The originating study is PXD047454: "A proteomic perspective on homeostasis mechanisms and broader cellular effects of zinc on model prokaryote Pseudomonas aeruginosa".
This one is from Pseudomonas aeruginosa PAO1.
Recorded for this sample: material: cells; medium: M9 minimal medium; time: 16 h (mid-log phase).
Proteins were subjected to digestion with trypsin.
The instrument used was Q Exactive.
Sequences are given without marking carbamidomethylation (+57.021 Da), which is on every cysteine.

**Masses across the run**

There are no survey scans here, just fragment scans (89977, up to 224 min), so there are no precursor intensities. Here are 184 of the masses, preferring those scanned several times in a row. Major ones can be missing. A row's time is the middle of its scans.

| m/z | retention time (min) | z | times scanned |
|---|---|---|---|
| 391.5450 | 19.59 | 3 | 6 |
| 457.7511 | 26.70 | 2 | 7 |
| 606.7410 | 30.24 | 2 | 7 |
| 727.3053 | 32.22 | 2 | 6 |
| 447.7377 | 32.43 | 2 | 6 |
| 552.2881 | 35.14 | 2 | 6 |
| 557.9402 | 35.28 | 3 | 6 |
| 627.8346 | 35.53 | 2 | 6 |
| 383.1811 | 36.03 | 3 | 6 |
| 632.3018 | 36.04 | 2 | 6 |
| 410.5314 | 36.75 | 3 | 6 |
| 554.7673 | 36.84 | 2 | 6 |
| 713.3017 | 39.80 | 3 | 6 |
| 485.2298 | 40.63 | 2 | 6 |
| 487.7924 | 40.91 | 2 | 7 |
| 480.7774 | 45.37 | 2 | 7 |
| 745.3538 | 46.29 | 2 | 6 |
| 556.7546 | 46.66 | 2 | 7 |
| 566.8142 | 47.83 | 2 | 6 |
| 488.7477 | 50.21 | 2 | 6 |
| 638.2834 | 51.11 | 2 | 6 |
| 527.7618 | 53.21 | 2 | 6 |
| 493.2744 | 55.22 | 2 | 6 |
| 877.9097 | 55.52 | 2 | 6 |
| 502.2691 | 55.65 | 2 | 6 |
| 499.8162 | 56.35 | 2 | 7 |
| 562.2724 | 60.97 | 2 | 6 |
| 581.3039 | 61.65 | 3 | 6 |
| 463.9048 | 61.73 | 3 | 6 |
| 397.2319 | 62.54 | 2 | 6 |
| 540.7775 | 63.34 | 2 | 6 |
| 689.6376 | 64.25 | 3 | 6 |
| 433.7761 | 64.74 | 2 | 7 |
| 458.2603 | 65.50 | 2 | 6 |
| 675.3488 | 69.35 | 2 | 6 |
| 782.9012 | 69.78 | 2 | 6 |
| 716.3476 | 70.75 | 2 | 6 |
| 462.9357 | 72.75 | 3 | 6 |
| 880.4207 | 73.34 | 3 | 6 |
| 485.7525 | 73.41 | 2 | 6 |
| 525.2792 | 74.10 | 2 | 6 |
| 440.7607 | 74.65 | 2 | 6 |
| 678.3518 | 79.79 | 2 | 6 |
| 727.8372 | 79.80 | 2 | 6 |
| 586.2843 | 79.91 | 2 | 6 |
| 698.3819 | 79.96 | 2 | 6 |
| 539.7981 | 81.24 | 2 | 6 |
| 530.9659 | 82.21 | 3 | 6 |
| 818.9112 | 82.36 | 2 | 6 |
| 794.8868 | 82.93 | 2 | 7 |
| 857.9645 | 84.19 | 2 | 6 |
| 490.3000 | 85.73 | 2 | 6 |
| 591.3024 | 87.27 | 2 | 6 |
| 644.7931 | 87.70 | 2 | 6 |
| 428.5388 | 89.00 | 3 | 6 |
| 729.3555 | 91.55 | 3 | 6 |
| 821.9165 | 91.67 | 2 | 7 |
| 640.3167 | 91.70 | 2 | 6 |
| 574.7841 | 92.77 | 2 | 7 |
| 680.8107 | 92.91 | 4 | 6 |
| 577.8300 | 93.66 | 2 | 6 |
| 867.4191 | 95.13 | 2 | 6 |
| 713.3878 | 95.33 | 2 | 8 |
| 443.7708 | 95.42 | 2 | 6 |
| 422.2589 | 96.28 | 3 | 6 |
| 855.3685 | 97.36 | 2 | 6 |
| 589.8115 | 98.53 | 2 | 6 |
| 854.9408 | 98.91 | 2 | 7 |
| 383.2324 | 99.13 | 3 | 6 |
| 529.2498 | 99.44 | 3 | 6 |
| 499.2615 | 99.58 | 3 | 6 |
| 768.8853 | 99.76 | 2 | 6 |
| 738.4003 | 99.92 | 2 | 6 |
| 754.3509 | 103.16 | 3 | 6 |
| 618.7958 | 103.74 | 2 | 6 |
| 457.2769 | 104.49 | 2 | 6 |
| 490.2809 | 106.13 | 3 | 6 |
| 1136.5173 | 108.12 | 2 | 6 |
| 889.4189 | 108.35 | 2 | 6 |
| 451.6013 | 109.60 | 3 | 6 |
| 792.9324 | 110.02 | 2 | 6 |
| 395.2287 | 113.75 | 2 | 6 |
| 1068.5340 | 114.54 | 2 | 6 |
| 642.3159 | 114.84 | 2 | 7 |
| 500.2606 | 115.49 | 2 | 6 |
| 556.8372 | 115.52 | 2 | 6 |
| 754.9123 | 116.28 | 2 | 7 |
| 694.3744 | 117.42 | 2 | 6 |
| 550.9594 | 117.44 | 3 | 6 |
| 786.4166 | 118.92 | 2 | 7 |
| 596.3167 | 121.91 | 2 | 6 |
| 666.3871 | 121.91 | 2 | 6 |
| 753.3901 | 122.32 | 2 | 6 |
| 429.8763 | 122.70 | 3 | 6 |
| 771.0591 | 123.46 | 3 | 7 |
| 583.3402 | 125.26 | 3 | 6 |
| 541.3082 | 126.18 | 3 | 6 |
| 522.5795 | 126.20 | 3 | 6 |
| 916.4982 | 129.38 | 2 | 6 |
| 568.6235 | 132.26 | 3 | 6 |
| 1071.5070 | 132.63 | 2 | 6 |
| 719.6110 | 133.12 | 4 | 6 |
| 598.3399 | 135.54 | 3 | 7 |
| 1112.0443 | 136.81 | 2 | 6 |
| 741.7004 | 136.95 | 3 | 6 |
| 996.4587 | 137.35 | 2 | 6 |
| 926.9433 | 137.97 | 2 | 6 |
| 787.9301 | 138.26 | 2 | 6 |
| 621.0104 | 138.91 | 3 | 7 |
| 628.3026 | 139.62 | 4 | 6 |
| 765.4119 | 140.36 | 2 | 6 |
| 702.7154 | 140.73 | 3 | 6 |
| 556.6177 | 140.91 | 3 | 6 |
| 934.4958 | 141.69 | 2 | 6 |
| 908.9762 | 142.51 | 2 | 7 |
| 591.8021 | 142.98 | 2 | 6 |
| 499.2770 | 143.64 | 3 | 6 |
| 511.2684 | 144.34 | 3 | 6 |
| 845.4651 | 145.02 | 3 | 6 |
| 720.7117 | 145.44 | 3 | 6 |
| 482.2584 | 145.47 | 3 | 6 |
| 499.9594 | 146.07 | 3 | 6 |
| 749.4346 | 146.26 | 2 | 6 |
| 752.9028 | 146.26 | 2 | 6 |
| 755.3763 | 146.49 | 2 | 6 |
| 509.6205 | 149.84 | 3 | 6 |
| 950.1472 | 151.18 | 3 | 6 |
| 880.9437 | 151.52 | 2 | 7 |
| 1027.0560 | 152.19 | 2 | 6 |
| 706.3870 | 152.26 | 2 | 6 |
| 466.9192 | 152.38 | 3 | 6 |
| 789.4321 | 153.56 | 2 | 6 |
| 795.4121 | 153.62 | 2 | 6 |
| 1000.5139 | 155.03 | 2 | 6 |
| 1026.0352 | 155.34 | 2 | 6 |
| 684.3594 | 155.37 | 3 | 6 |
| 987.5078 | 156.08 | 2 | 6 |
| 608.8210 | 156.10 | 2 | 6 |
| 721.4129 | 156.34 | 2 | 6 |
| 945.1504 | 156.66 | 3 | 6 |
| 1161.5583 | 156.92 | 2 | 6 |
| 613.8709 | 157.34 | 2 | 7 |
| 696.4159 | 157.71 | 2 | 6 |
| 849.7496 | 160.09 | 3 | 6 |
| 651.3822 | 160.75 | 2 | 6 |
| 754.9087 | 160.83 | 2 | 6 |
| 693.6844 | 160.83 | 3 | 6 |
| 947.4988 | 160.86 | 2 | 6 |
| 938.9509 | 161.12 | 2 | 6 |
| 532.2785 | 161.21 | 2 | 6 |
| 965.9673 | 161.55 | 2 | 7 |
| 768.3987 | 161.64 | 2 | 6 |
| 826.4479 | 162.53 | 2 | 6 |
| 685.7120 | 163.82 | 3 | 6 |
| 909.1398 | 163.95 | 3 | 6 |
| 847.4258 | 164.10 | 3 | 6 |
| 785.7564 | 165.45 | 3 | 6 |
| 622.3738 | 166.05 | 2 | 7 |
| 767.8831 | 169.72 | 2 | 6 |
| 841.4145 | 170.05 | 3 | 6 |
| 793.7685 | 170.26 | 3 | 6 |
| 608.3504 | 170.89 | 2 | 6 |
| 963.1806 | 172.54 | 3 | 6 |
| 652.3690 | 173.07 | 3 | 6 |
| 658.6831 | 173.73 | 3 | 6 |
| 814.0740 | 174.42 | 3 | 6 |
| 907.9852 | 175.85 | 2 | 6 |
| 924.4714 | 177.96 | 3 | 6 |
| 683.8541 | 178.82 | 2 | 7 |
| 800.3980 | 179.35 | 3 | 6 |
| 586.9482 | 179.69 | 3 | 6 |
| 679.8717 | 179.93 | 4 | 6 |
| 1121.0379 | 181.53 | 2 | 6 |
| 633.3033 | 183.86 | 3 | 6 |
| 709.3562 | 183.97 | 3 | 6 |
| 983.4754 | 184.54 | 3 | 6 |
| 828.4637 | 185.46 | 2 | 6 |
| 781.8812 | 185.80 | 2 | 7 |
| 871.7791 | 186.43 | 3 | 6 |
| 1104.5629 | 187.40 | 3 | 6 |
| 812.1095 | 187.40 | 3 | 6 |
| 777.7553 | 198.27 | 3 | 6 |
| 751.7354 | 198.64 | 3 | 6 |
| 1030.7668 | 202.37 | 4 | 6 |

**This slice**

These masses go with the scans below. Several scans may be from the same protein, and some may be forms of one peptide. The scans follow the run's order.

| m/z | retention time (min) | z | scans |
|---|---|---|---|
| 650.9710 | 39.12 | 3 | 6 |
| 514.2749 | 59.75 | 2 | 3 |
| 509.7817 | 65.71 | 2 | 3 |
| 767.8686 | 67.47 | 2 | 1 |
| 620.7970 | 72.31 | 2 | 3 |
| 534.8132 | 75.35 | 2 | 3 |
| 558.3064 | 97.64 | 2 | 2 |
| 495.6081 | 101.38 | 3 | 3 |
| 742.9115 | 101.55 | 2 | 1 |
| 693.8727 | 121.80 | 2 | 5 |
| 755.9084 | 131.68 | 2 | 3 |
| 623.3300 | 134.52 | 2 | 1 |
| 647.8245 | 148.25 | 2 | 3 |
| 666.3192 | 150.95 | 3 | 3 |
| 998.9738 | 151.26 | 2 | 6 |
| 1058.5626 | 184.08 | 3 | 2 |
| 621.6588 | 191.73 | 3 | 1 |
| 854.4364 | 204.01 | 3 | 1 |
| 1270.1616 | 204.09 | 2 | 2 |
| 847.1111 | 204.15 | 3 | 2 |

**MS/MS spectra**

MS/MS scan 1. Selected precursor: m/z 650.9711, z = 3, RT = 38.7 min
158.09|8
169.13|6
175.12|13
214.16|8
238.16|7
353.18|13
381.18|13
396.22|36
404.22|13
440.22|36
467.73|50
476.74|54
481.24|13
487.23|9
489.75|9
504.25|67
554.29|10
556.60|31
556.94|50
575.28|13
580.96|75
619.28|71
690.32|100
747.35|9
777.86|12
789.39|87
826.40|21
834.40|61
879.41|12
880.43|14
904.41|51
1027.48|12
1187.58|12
Shortlist: none found

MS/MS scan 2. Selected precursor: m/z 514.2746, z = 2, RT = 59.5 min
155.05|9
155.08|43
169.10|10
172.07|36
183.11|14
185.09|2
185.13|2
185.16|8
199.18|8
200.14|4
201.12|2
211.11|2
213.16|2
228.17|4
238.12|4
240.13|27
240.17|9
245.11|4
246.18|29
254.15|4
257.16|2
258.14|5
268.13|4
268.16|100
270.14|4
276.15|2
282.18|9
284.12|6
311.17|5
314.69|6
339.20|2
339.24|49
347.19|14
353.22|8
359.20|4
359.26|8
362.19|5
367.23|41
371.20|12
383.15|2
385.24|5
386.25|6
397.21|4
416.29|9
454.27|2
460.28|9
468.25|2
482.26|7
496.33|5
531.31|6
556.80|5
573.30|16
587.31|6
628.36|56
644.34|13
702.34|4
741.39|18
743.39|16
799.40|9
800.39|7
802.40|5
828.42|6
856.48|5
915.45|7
Shortlist:
  GNLDPALAEK (0.99)
Peak labels:
628.36	y6
172.07	b2
743.39	y7
347.19	y3
155.05	b2-NH3
282.18	int. PAL
460.28	y4
353.22	int. PALA
482.26	int. PALAE
314.69	y6^2
284.12	int. DPA
531.31	y5
856.48	y8
258.14	y2-H2O
397.21	int. LDPA
276.15	y2
383.15	b4-NH3
257.16	a3

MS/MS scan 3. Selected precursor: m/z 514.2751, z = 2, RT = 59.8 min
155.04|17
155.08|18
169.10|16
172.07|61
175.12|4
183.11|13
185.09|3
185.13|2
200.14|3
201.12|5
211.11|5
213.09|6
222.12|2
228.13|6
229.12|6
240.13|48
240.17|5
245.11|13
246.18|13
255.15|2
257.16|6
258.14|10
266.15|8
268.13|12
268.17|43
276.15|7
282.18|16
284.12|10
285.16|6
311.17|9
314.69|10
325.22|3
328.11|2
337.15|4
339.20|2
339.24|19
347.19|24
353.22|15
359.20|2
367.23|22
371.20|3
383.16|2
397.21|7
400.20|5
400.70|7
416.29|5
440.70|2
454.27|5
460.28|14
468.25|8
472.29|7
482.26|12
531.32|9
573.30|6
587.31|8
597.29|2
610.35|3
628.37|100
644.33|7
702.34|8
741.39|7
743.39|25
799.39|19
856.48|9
Same precursor as scan 2 and at about the same time. Shared peaks include scan 2's y2, y3, y4, y5, y6, y6^2, y7 and y8.
Shortlist:
  GNLDPALAEK (0.99)
Peak labels:
628.37	y6
172.07	b2
743.39	y7
347.19	y3
155.04	b2-NH3
282.18	int. PAL
169.10	int. PA
353.22	int. PALA
460.28	y4
482.26	int. PALAE
268.13	b3-NH3
284.12	int. DPA
314.69	y6^2
258.14	y2-H2O
856.48	y8
531.32	y5
276.15	y2
397.21	int. LDPA
229.12	int. LD
257.16	a3
228.13	int. NL
285.16	b3
213.09	int. DP
201.12	int. LD-CO
185.09	int. DP-CO
200.14	int. NL-CO
610.35	y6-H2O
383.16	b4-NH3
185.13	int. AL

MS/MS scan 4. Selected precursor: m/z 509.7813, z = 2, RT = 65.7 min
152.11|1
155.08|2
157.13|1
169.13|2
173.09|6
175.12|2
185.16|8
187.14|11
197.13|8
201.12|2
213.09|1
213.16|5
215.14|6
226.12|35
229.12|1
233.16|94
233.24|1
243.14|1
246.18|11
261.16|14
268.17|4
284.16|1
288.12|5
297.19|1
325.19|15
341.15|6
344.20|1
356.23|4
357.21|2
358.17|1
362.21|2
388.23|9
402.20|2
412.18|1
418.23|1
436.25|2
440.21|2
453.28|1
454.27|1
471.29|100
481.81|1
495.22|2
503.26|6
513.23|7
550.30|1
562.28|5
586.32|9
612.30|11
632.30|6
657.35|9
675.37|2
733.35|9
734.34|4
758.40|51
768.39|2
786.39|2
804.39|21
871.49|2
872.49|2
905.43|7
Shortlist:
  FITADPQVK (0.99)
Peak labels:
471.29	y4
233.16	a2
758.40	y7
226.12	int. PQ
325.19	int. PQV
261.16	b2
246.18	y2
586.32	y5
657.35	y6
173.09	int. TA
341.15	int. DPQ
288.12	int. TAD
356.23	y3-H2O
357.21	y3-NH3
440.21	int. DPQV
872.49	y8 isotope
871.49	y8
362.21	b3
155.08	int. TA-H2O
454.27	y4-NH3
453.28	y4-H2O
412.18	int. ADPQ
344.20	b3-H2O
213.09	int. DP
Probably co-isolated: LTATEDAAAR, charge 2, m/z 509.76; its peaks: y1 175.12, b2 215.14, y4 388.23, y5 503.26, y6 632.30, y8 804.39, y9 905.43

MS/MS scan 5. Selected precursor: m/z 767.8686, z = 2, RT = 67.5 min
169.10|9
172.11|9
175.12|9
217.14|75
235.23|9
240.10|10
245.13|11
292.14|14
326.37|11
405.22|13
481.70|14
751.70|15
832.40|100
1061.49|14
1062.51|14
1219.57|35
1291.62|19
Shortlist:
  MIAGTTQPTCGEIR (0.90)
Peak labels:
832.40	y7
217.14	a2
1219.57	y11
245.13	b2
175.12	y1

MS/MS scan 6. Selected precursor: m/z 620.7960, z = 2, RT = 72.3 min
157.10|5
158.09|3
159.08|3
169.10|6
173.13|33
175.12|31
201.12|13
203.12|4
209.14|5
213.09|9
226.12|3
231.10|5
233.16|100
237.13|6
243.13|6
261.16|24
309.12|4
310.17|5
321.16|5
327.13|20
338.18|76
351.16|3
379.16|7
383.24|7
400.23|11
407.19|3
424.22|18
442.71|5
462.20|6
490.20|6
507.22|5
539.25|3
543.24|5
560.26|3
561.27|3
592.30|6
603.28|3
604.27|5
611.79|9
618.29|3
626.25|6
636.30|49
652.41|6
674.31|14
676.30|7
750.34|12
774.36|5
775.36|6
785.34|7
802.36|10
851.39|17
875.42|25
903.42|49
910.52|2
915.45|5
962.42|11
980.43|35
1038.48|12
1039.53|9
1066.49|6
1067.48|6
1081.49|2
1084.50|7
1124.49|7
Shortlist:
  FIETNPDNYK (0.99)
Peak labels:
233.16	a2
636.30	y5
980.43	y8
261.16	b2
327.13	int. NPD
424.22	y3
851.39	y7
750.34	y6
962.42	y8-H2O
611.79	p-H2O^2
490.20	int. PDNY
310.17	y2
539.25	y4
407.19	y3-NH3
618.29	y5-H2O
Probably co-isolated: MVDKSDVPALQNCPQR, charge 3, m/z 619.97; its peaks: y1 175.12, y3 400.23, y4 560.26, b5 561.27, y5 674.31, b6 676.30, b7 775.36, y6 802.36, y7 915.45

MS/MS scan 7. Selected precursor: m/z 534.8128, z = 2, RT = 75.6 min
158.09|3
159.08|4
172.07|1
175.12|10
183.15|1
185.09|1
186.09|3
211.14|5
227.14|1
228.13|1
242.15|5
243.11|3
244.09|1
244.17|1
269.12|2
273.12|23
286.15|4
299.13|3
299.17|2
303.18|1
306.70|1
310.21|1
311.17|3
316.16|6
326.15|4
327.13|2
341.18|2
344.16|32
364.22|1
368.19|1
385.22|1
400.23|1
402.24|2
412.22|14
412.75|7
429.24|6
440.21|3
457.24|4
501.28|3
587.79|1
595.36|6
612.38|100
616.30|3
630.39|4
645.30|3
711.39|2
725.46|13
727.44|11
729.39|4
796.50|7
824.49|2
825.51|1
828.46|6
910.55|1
Shortlist:
  TGNAIPLVQR (0.99)
Peak labels:
612.38	y5
344.16	b4
273.12	b3
725.46	y6
175.12	y1
796.50	y7
595.36	y5-NH3
316.16	a4
429.24	a5
211.14	int. IP
286.15	y2-NH3
457.24	b5
159.08	b2
326.15	b4-H2O
158.09	y1-NH3
243.11	int. GNA
186.09	int. NA
440.21	b5-NH3
327.13	b4-NH3
402.24	y3
299.17	int. NAI
306.70	y5^2
310.21	int. PLV
385.22	y3-NH3
910.55	y8
303.18	y2
172.07	int. GN
228.13	int. VQ
183.15	int. IP-CO
Probably co-isolated: LQVLDTPAGR, charge 2, m/z 535.30; its peaks: b2 242.15, y4 400.23, y5 501.28, y6 616.30, y7 729.39, y8 828.46

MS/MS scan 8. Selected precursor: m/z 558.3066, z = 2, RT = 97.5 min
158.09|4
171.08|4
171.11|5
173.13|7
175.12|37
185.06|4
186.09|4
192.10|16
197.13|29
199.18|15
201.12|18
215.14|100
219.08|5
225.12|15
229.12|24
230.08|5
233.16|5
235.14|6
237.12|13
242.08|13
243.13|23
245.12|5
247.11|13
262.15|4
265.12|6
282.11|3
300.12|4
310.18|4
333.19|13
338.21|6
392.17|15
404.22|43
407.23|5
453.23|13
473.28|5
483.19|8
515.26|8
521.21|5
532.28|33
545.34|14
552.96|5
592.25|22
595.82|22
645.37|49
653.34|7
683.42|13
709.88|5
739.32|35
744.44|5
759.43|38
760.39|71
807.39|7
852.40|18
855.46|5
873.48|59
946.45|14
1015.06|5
Shortlist:
  EILDLQAASR (0.99)
Peak labels:
215.14	a2
760.39	y7
873.48	y8
645.37	y6
404.22	y4
175.12	y1
532.28	y5
229.12	int. LD
243.13	b2
201.12	int. LD-CO
225.12	b2-H2O
333.19	y3
453.23	b4-H2O
515.26	y5-NH3
338.21	b3-H2O
245.12	y2-NH3
855.46	y8-H2O
158.09	y1-NH3
262.15	y2
Probably co-isolated: YTLFAEGCR, charge 2, m/z 558.76; its peaks: b2 265.12, y3 392.17, y4 521.21, y5 592.25, y6 739.32, y7 852.40

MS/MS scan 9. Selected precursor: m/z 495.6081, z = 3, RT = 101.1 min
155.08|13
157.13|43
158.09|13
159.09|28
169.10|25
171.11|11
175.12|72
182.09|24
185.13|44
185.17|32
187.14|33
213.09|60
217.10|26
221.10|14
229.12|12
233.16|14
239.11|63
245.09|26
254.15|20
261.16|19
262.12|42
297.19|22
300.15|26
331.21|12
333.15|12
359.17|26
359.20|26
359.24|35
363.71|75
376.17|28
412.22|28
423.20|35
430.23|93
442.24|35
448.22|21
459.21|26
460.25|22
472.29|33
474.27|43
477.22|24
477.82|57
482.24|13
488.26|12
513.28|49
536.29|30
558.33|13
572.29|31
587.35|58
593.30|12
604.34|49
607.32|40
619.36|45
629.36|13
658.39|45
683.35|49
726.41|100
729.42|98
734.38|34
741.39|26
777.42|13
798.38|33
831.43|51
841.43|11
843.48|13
Shortlist:
  QAFLALDPAKPADK (0.90)
Peak labels:
726.41	y7
430.23	y4
363.71	y7^2
513.28	y10^2
442.24	b4-H2O
412.22	y4-H2O
300.15	int. ALD
741.39	b7-H2O
182.09	b2-H2O
460.25	b4
297.19	int. PAK
558.33	y5
629.36	y6
841.43	y8
Probably co-isolated: THHTLPDFIM(ox)TR, charge 3, m/z 495.58; its peaks: y1 175.12, b2 239.11, b3 376.17, y3 423.20, b4 477.22, y4 536.29, y5 683.35, y6 798.38

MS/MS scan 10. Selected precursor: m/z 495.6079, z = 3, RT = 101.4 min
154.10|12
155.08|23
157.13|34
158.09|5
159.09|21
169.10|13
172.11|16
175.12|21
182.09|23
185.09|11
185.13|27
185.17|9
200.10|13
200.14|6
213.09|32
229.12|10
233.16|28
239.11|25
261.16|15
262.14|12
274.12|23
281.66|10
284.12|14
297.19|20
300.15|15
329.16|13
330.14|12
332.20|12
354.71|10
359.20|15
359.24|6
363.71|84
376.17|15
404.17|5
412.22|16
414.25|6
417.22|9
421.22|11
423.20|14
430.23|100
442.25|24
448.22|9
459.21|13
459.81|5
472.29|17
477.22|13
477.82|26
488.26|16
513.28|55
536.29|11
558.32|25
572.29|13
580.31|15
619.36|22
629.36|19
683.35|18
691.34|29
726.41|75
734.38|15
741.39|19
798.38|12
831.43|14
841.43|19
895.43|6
The same precursor as scan 9 and at about the same time. Shared peaks include that scan's y4, y5, y6, y7, y7^2, y8 and y10^2.
Shortlist:
  QAFLALDPAKPADK (0.99)
Peak labels:
430.23	y4
363.71	y7^2
726.41	y7
513.28	y10^2
157.13	int. LA-CO
213.09	int. DP
233.16	int. FL-CO
185.13	int. LA
558.32	y5
442.25	b4-H2O
182.09	b2-H2O
297.19	int. PAK
841.43	y8
629.36	y6
741.39	b7-H2O
172.11	a2
412.22	y4-H2O
580.31	int. PAKPAD
261.16	int. FL
300.15	int. ALD
284.12	int. DPA
169.10	int. PA
200.10	b2
329.16	b3-H2O
262.14	y2
330.14	b3-NH3
332.20	int. AFL
185.09	int. DP-CO
421.22	y8^2
229.12	int. LD
354.71	y7-H2O^2
200.14	int. AK
Probably co-isolated: THHTLPDFIM(ox)TR, charge 3, m/z 495.58; its peaks: y1 175.12, b2 239.11, b3 376.17, y3 423.20, b4 477.22, y4 536.29, y5 683.35, y6 798.38, y7 895.43

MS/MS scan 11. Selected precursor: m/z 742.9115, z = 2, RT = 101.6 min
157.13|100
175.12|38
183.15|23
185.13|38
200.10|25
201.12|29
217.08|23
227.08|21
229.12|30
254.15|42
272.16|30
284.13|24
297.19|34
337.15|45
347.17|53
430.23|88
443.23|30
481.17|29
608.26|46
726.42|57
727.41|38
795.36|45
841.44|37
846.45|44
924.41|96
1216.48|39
The same neutral mass as scan 9, in a different charge state and at about the same time. Recurring here: scan 9's y4, y7 and y8.
Shortlist:
  QAFLALDPAKPADK (0.90)
Peak labels:
430.23	y4
726.42	y7
347.17	b3
841.44	y8
297.19	int. PAK
443.23	b4-NH3
200.10	b2
284.13	int. DPA

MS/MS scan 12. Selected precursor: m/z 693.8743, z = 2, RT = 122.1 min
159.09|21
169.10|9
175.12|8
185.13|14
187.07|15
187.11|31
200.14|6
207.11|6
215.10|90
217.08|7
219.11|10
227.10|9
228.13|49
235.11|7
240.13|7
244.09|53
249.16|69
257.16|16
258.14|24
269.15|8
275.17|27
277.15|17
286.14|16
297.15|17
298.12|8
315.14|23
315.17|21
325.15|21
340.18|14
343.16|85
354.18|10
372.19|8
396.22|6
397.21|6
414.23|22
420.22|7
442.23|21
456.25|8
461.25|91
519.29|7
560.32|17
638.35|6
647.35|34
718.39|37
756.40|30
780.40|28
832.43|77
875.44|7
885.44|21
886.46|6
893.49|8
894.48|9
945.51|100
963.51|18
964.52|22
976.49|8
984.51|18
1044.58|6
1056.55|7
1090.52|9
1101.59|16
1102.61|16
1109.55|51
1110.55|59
Shortlist:
  VDAGVLNASVWQK (0.99)
Peak labels:
945.51	y8
461.25	y3
215.10	b2
343.16	b4
832.43	y7
244.09	int. DAG
228.13	int. LN
718.39	y6
647.35	y5
187.11	a2
275.17	y2
258.14	a3
315.14	int. WQ
414.23	a5
325.15	b4-H2O
442.23	b5
159.09	immonium W
560.32	y4
1101.59	y10
286.14	b3
257.16	y2-H2O
187.07	int. DA
372.19	int. NASV
1044.58	y9
200.14	int. LN-CO
Probably co-isolated: YISEINFVSSAR, charge 2, m/z 693.36; its peaks: y1 175.12, b2 277.15, y4 420.22, y7 780.40, y8 893.49, y10 1109.55

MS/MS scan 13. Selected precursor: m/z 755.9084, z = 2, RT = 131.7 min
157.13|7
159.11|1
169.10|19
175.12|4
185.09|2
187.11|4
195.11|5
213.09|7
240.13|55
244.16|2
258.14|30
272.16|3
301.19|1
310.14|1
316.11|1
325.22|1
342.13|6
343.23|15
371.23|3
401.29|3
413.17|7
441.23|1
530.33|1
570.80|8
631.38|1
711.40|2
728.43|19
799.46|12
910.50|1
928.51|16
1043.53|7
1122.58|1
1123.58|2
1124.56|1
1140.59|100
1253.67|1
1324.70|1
Shortlist:
  VSAIPDEAPTELLR (0.99)
Peak labels:
1140.59	y10
240.13	b3-H2O
258.14	b3
728.43	y6
169.10	b2-H2O
928.51	y8
343.23	a4
799.46	y7
570.80	y10^2
1043.53	y9
413.17	int. PDEA
213.09	int. PD
342.13	int. PDE
187.11	b2
175.12	y1
272.16	int. SAI
371.23	b4
401.29	y3
711.40	y6-NH3
185.09	int. PD-CO
1122.58	y10-H2O
316.11	int. DEA
441.23	int. PTEL
910.50	y8-H2O
159.11	a2
1253.67	y11
1324.70	y12
631.38	y5
530.33	y4

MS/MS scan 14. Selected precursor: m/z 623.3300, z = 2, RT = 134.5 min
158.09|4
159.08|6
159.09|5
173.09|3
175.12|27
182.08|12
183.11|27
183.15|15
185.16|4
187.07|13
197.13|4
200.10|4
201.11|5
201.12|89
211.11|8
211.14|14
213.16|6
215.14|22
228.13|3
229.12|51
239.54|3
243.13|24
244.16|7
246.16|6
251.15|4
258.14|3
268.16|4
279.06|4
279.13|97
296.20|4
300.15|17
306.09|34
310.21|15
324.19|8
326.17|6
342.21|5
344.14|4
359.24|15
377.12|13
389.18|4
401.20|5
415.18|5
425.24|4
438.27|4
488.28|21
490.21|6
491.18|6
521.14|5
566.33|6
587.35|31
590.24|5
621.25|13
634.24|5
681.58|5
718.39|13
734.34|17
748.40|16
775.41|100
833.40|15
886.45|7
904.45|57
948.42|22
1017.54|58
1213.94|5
Shortlist:
  EVLEGMVELAR (0.99)
Peak labels:
775.41	y7
201.12	a2
1017.54	y9
904.45	y8
229.12	b2
587.35	y5
175.12	y1
243.13	int. LE
215.14	int. LE-CO
488.28	y4
300.15	int. LEG
359.24	y3
187.07	int. EG
718.39	y6
324.19	b3-H2O
211.11	b2-H2O
886.45	y8-H2O
159.08	int. EG-CO
246.16	y2
213.16	int. VL
185.16	int. VL-CO
158.09	y1-NH3

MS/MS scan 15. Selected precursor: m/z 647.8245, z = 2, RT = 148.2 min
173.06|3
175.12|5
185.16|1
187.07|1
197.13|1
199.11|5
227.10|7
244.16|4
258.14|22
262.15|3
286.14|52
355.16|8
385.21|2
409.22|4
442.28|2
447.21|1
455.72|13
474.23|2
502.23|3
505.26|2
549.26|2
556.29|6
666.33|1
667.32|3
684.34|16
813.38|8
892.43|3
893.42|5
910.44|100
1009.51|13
Shortlist:
  DGIVPEQFFSR (0.99)
Peak labels:
910.44	y7
286.14	b3
258.14	a3
684.34	y5
455.72	y7^2
1009.51	y8
355.16	int. PEQ
813.38	y6
227.10	int. PE
556.29	y4
893.42	y7-NH3
175.12	y1
199.11	int. PE-CO
409.22	y3
502.23	int. PEQF
173.06	b2
667.32	y5-NH3
262.15	y2
892.43	y7-H2O
385.21	b4
505.26	y8^2
666.33	y5-H2O
447.21	y7-NH3^2
197.13	int. VP

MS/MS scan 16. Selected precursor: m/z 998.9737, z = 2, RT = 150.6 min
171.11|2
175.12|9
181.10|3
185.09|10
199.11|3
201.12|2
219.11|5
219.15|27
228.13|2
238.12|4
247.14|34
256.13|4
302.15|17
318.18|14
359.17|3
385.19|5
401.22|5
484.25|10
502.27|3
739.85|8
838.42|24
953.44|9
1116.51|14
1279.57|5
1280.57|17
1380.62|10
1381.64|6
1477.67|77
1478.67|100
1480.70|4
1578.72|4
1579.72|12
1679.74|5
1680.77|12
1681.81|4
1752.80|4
Shortlist:
  VFATTPTYYDYNWTVR (0.99)
Peak labels:
1478.67	y11 isotope
1477.67	y11
247.14	b2
219.15	a2
838.42	y6
318.18	b3
1116.51	y8
1380.62	y10
175.12	y1
953.44	y7
219.11	int. FA
401.22	b4-H2O
1279.57	y9
1578.72	y12
199.11	int. TP
502.27	b5-H2O
181.10	int. TP-H2O
201.12	int. TV
171.11	int. TP-CO

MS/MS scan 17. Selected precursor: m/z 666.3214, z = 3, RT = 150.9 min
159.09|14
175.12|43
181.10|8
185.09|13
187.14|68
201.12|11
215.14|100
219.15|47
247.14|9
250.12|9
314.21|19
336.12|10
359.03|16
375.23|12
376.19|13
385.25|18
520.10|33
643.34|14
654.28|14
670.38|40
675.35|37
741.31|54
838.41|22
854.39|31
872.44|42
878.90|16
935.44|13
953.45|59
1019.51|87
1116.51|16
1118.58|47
The same neutral mass as scan 16, in a different charge state and at about the same time. The peaks in common include that scan's b2, y1, y6, y7 and y8.
Shortlist:
  VFATTPTYYDYNWTVR (0.90)
Peak labels:
953.45	y7
219.15	a2
175.12	y1
675.35	y5
838.41	y6
1116.51	y8
159.09	immonium W
935.44	y7-H2O
375.23	y3
247.14	b2

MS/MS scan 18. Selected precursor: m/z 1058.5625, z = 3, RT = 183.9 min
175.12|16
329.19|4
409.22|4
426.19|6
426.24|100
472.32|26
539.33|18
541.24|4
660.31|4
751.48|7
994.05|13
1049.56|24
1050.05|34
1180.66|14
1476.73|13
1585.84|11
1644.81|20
Shortlist:
  LCANVPAQHAIQTALGGYQSINDLVLPPGR (0.60)
Peak labels:
426.24	y4
539.33	y5
175.12	y1
1180.66	y11
1585.84	y15
751.48	y7
329.19	y3
409.22	y4-NH3

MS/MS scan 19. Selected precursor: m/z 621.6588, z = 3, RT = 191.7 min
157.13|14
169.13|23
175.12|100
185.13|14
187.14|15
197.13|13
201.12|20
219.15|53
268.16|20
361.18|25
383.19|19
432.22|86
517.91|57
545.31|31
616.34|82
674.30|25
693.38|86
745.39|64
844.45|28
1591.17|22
Shortlist:
  FVPVADYAGVVEALAADR (0.90)
Peak labels:
175.12	y1
432.22	y4
616.34	y6
745.39	y7
219.15	a2
545.31	y5
844.45	y8
361.18	y3
169.13	int. VP-CO
268.16	int. PVA
157.13	int. AL-CO
185.13	int. AL
197.13	int. VP

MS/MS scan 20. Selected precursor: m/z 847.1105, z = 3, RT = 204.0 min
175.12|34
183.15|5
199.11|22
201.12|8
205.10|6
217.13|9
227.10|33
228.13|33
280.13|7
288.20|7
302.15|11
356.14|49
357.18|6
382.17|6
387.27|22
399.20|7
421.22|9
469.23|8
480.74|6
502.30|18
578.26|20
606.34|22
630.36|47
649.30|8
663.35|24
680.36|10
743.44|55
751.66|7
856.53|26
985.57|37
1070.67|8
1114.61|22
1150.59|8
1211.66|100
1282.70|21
Shortlist:
  LNIGNPAPFGFEAPEEILQDVIR (0.99)
Peak labels:
1211.66	y10
743.44	y6
356.14	int. PEE
630.36	y5
985.57	y8
175.12	y1
227.10	int. PE
228.13	b2
856.53	y7
663.35	b7-NH3
1114.61	y9
606.34	y10^2
387.27	y3
199.11	int. PE-CO
1282.70	y11
578.26	int. PFGFE
502.30	y4
302.15	int. PFG
680.36	b7
649.30	int. PFGFEA
469.23	int. PEEI
288.20	y2
399.20	int. NIGN
205.10	int. FG

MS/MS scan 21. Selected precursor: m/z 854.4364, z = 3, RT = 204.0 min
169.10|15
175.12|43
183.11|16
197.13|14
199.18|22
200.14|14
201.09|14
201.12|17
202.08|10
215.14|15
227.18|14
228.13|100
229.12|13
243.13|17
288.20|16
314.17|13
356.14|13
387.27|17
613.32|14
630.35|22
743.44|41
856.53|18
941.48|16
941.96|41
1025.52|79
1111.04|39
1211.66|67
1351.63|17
Compared with scan 20, the neutral mass is about 21.98 Da heavier. Shared peaks include that scan's b2, y1, y2, y3, y5, y6, y7 and y10.
Shortlist:
  LNIGNPAPFGFEAPEEILQDVIR with a sodium ion in place of a proton (+21.982 Da); the site is not settled (0.90)
Peak labels:
228.13	b2
1025.52	y18^2
1211.66	y10
175.12	y1
743.44	y6
1111.04	y20^2
199.18	int. IL-CO
630.35	y5
856.53	y7
243.13	int. EI
387.27	y3
288.20	y2
941.48	y16^2
215.14	int. EI-CO
169.10	int. PA
613.32	y5-NH3
227.18	int. IL
200.14	a2
356.14	int. PEE

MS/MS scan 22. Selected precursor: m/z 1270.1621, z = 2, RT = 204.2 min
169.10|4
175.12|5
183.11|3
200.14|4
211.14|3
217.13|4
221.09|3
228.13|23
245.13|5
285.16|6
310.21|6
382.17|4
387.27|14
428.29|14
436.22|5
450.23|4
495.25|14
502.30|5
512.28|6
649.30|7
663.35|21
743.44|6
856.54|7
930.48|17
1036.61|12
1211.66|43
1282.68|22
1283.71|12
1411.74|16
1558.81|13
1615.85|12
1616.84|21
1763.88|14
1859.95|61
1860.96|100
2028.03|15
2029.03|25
Same neutral mass as scan 20, at another charge and at about the same time. Recurring here: scan 20's b2, y1, y3, y4, y6, y7, y10 and y11.
Shortlist:
  LNIGNPAPFGFEAPEEILQDVIR (0.99)
Peak labels:
1860.96	y16 isotope
1859.95	y16
1211.66	y10
2029.03	y18 isotope
228.13	b2
1282.68	y11
663.35	b7-NH3
930.48	y16^2
1411.74	y12
2028.03	y18
495.25	b5-NH3
387.27	y3
1558.81	y13
1615.85	y14
649.30	int. PFGFEA
856.54	y7
512.28	b5
743.44	y6
285.16	int. NIG
502.30	y4
175.12	y1
245.13	int. PF
200.14	a2
217.13	int. PF-CO
169.10	int. PA

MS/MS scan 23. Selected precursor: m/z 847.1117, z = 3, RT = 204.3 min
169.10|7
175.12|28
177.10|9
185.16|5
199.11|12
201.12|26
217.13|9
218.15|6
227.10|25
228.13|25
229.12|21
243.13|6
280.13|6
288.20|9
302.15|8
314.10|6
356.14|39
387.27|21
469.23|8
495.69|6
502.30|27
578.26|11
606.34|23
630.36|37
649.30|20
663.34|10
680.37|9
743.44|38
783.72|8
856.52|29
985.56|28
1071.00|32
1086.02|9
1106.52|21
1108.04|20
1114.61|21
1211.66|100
The same precursor as scan 20 and at about the same time. Shared peaks include that scan's y4, y5, y6, y7, y8, y9, y10 and y10^2.
Shortlist:
  LNIGNPAPFGFEAPEEILQDVIR (0.99)
Peak labels:
1211.66	y10
356.14	int. PEE
743.44	y6
630.36	y5
856.52	y7
985.56	y8
175.12	y1
502.30	y4
228.13	b2
227.10	int. PE
606.34	y10^2
387.27	y3
1114.61	y9
649.30	int. PFGFEA
199.11	int. PE-CO
578.26	int. PFGFE
663.34	b7-NH3
680.37	b7
288.20	y2
469.23	int. PEEI
302.15	int. PFG
169.10	int. PA
243.13	int. EI

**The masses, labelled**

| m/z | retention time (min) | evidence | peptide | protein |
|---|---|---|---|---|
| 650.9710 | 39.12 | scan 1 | unknown | - |
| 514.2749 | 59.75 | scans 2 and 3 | GNLDPALAEK | Solute-binding protein family 3/N-terminal domain-containing protein (Q9HYT1) |
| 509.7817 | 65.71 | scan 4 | FITADPQVK | Solute-binding protein family 3/N-terminal domain-containing protein (Q9HYT1) |
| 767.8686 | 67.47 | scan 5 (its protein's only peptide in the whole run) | MIAGTTQPTCGEIR | wzt (rests on one peptide) |
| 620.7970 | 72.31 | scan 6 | FIETNPDNYK | Solute-binding protein family 3/N-terminal domain-containing protein (Q9HYT1) |
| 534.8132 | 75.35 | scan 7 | TGNAIPLVQR | Solute-binding protein family 3/N-terminal domain-containing protein (Q9HYT1) |
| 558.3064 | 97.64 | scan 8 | EILDLQAASR | Solute-binding protein family 3/N-terminal domain-containing protein (Q9HYT1) |
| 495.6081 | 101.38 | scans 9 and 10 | QAFLALDPAKPADK | Solute-binding protein family 3/N-terminal domain-containing protein (Q9HYT1) |
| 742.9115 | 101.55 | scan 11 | QAFLALDPAKPADK | Solute-binding protein family 3/N-terminal domain-containing protein (Q9HYT1) |
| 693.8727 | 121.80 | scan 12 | VDAGVLNASVWQK | Solute-binding protein family 3/N-terminal domain-containing protein (Q9HYT1) |
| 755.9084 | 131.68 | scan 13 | VSAIPDEAPTELLR | Solute-binding protein family 3/N-terminal domain-containing protein (Q9HYT1) |
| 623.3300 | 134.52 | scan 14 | EVLEGMVELAR | Glutamate-pyruvate aminotransferase AlaA (Q9I015) |
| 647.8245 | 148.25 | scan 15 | DGIVPEQFFSR | Solute-binding protein family 3/N-terminal domain-containing protein (Q9HYT1) |
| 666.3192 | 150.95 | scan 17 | VFATTPTYYDYNWTVR | Solute-binding protein family 3/N-terminal domain-containing protein (Q9HYT1) |
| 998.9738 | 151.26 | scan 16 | VFATTPTYYDYNWTVR | Solute-binding protein family 3/N-terminal domain-containing protein (Q9HYT1) |
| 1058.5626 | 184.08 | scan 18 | LCANVPAQHAIQTALGGYQSINDLVLPPGR (uncertain) | Glutamate-pyruvate aminotransferase AlaA (Q9I015), if the peptide is right |
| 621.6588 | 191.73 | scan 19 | FVPVADYAGVVEALAADR | Solute-binding protein family 3/N-terminal domain-containing protein (Q9HYT1) |
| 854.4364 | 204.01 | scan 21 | LNIGNPAPFGFEAPEEILQDVIR plus a sodium ion in place of a proton (+21.982 Da), site not determined | Glutamate-pyruvate aminotransferase AlaA (Q9I015) |
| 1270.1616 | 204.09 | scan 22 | LNIGNPAPFGFEAPEEILQDVIR | Glutamate-pyruvate aminotransferase AlaA (Q9I015) |
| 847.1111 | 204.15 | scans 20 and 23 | LNIGNPAPFGFEAPEEILQDVIR | Glutamate-pyruvate aminotransferase AlaA (Q9I015) |

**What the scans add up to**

- Scans 2, 3, 4, 6, 7, 8, 9, 10, 11, 12, 13, 15, 16, 17 and 19: 11 peptides of Solute-binding protein family 3/N-terminal domain-containing protein (PA3313, Q9HYT1). These scans cover residues 81-94, 113-130, 148-157, 167-175, 206-216, 235-247, 261-286 and 289-322 of its 335 residues.
- Scans 14, 20, 21, 22 and 23: 2 peptides of Glutamate-pyruvate aminotransferase AlaA (PA2828, Q9I015). These scans cover residues 37-59 and 187-197 of its 403 residues. Scan 18 may belong here too.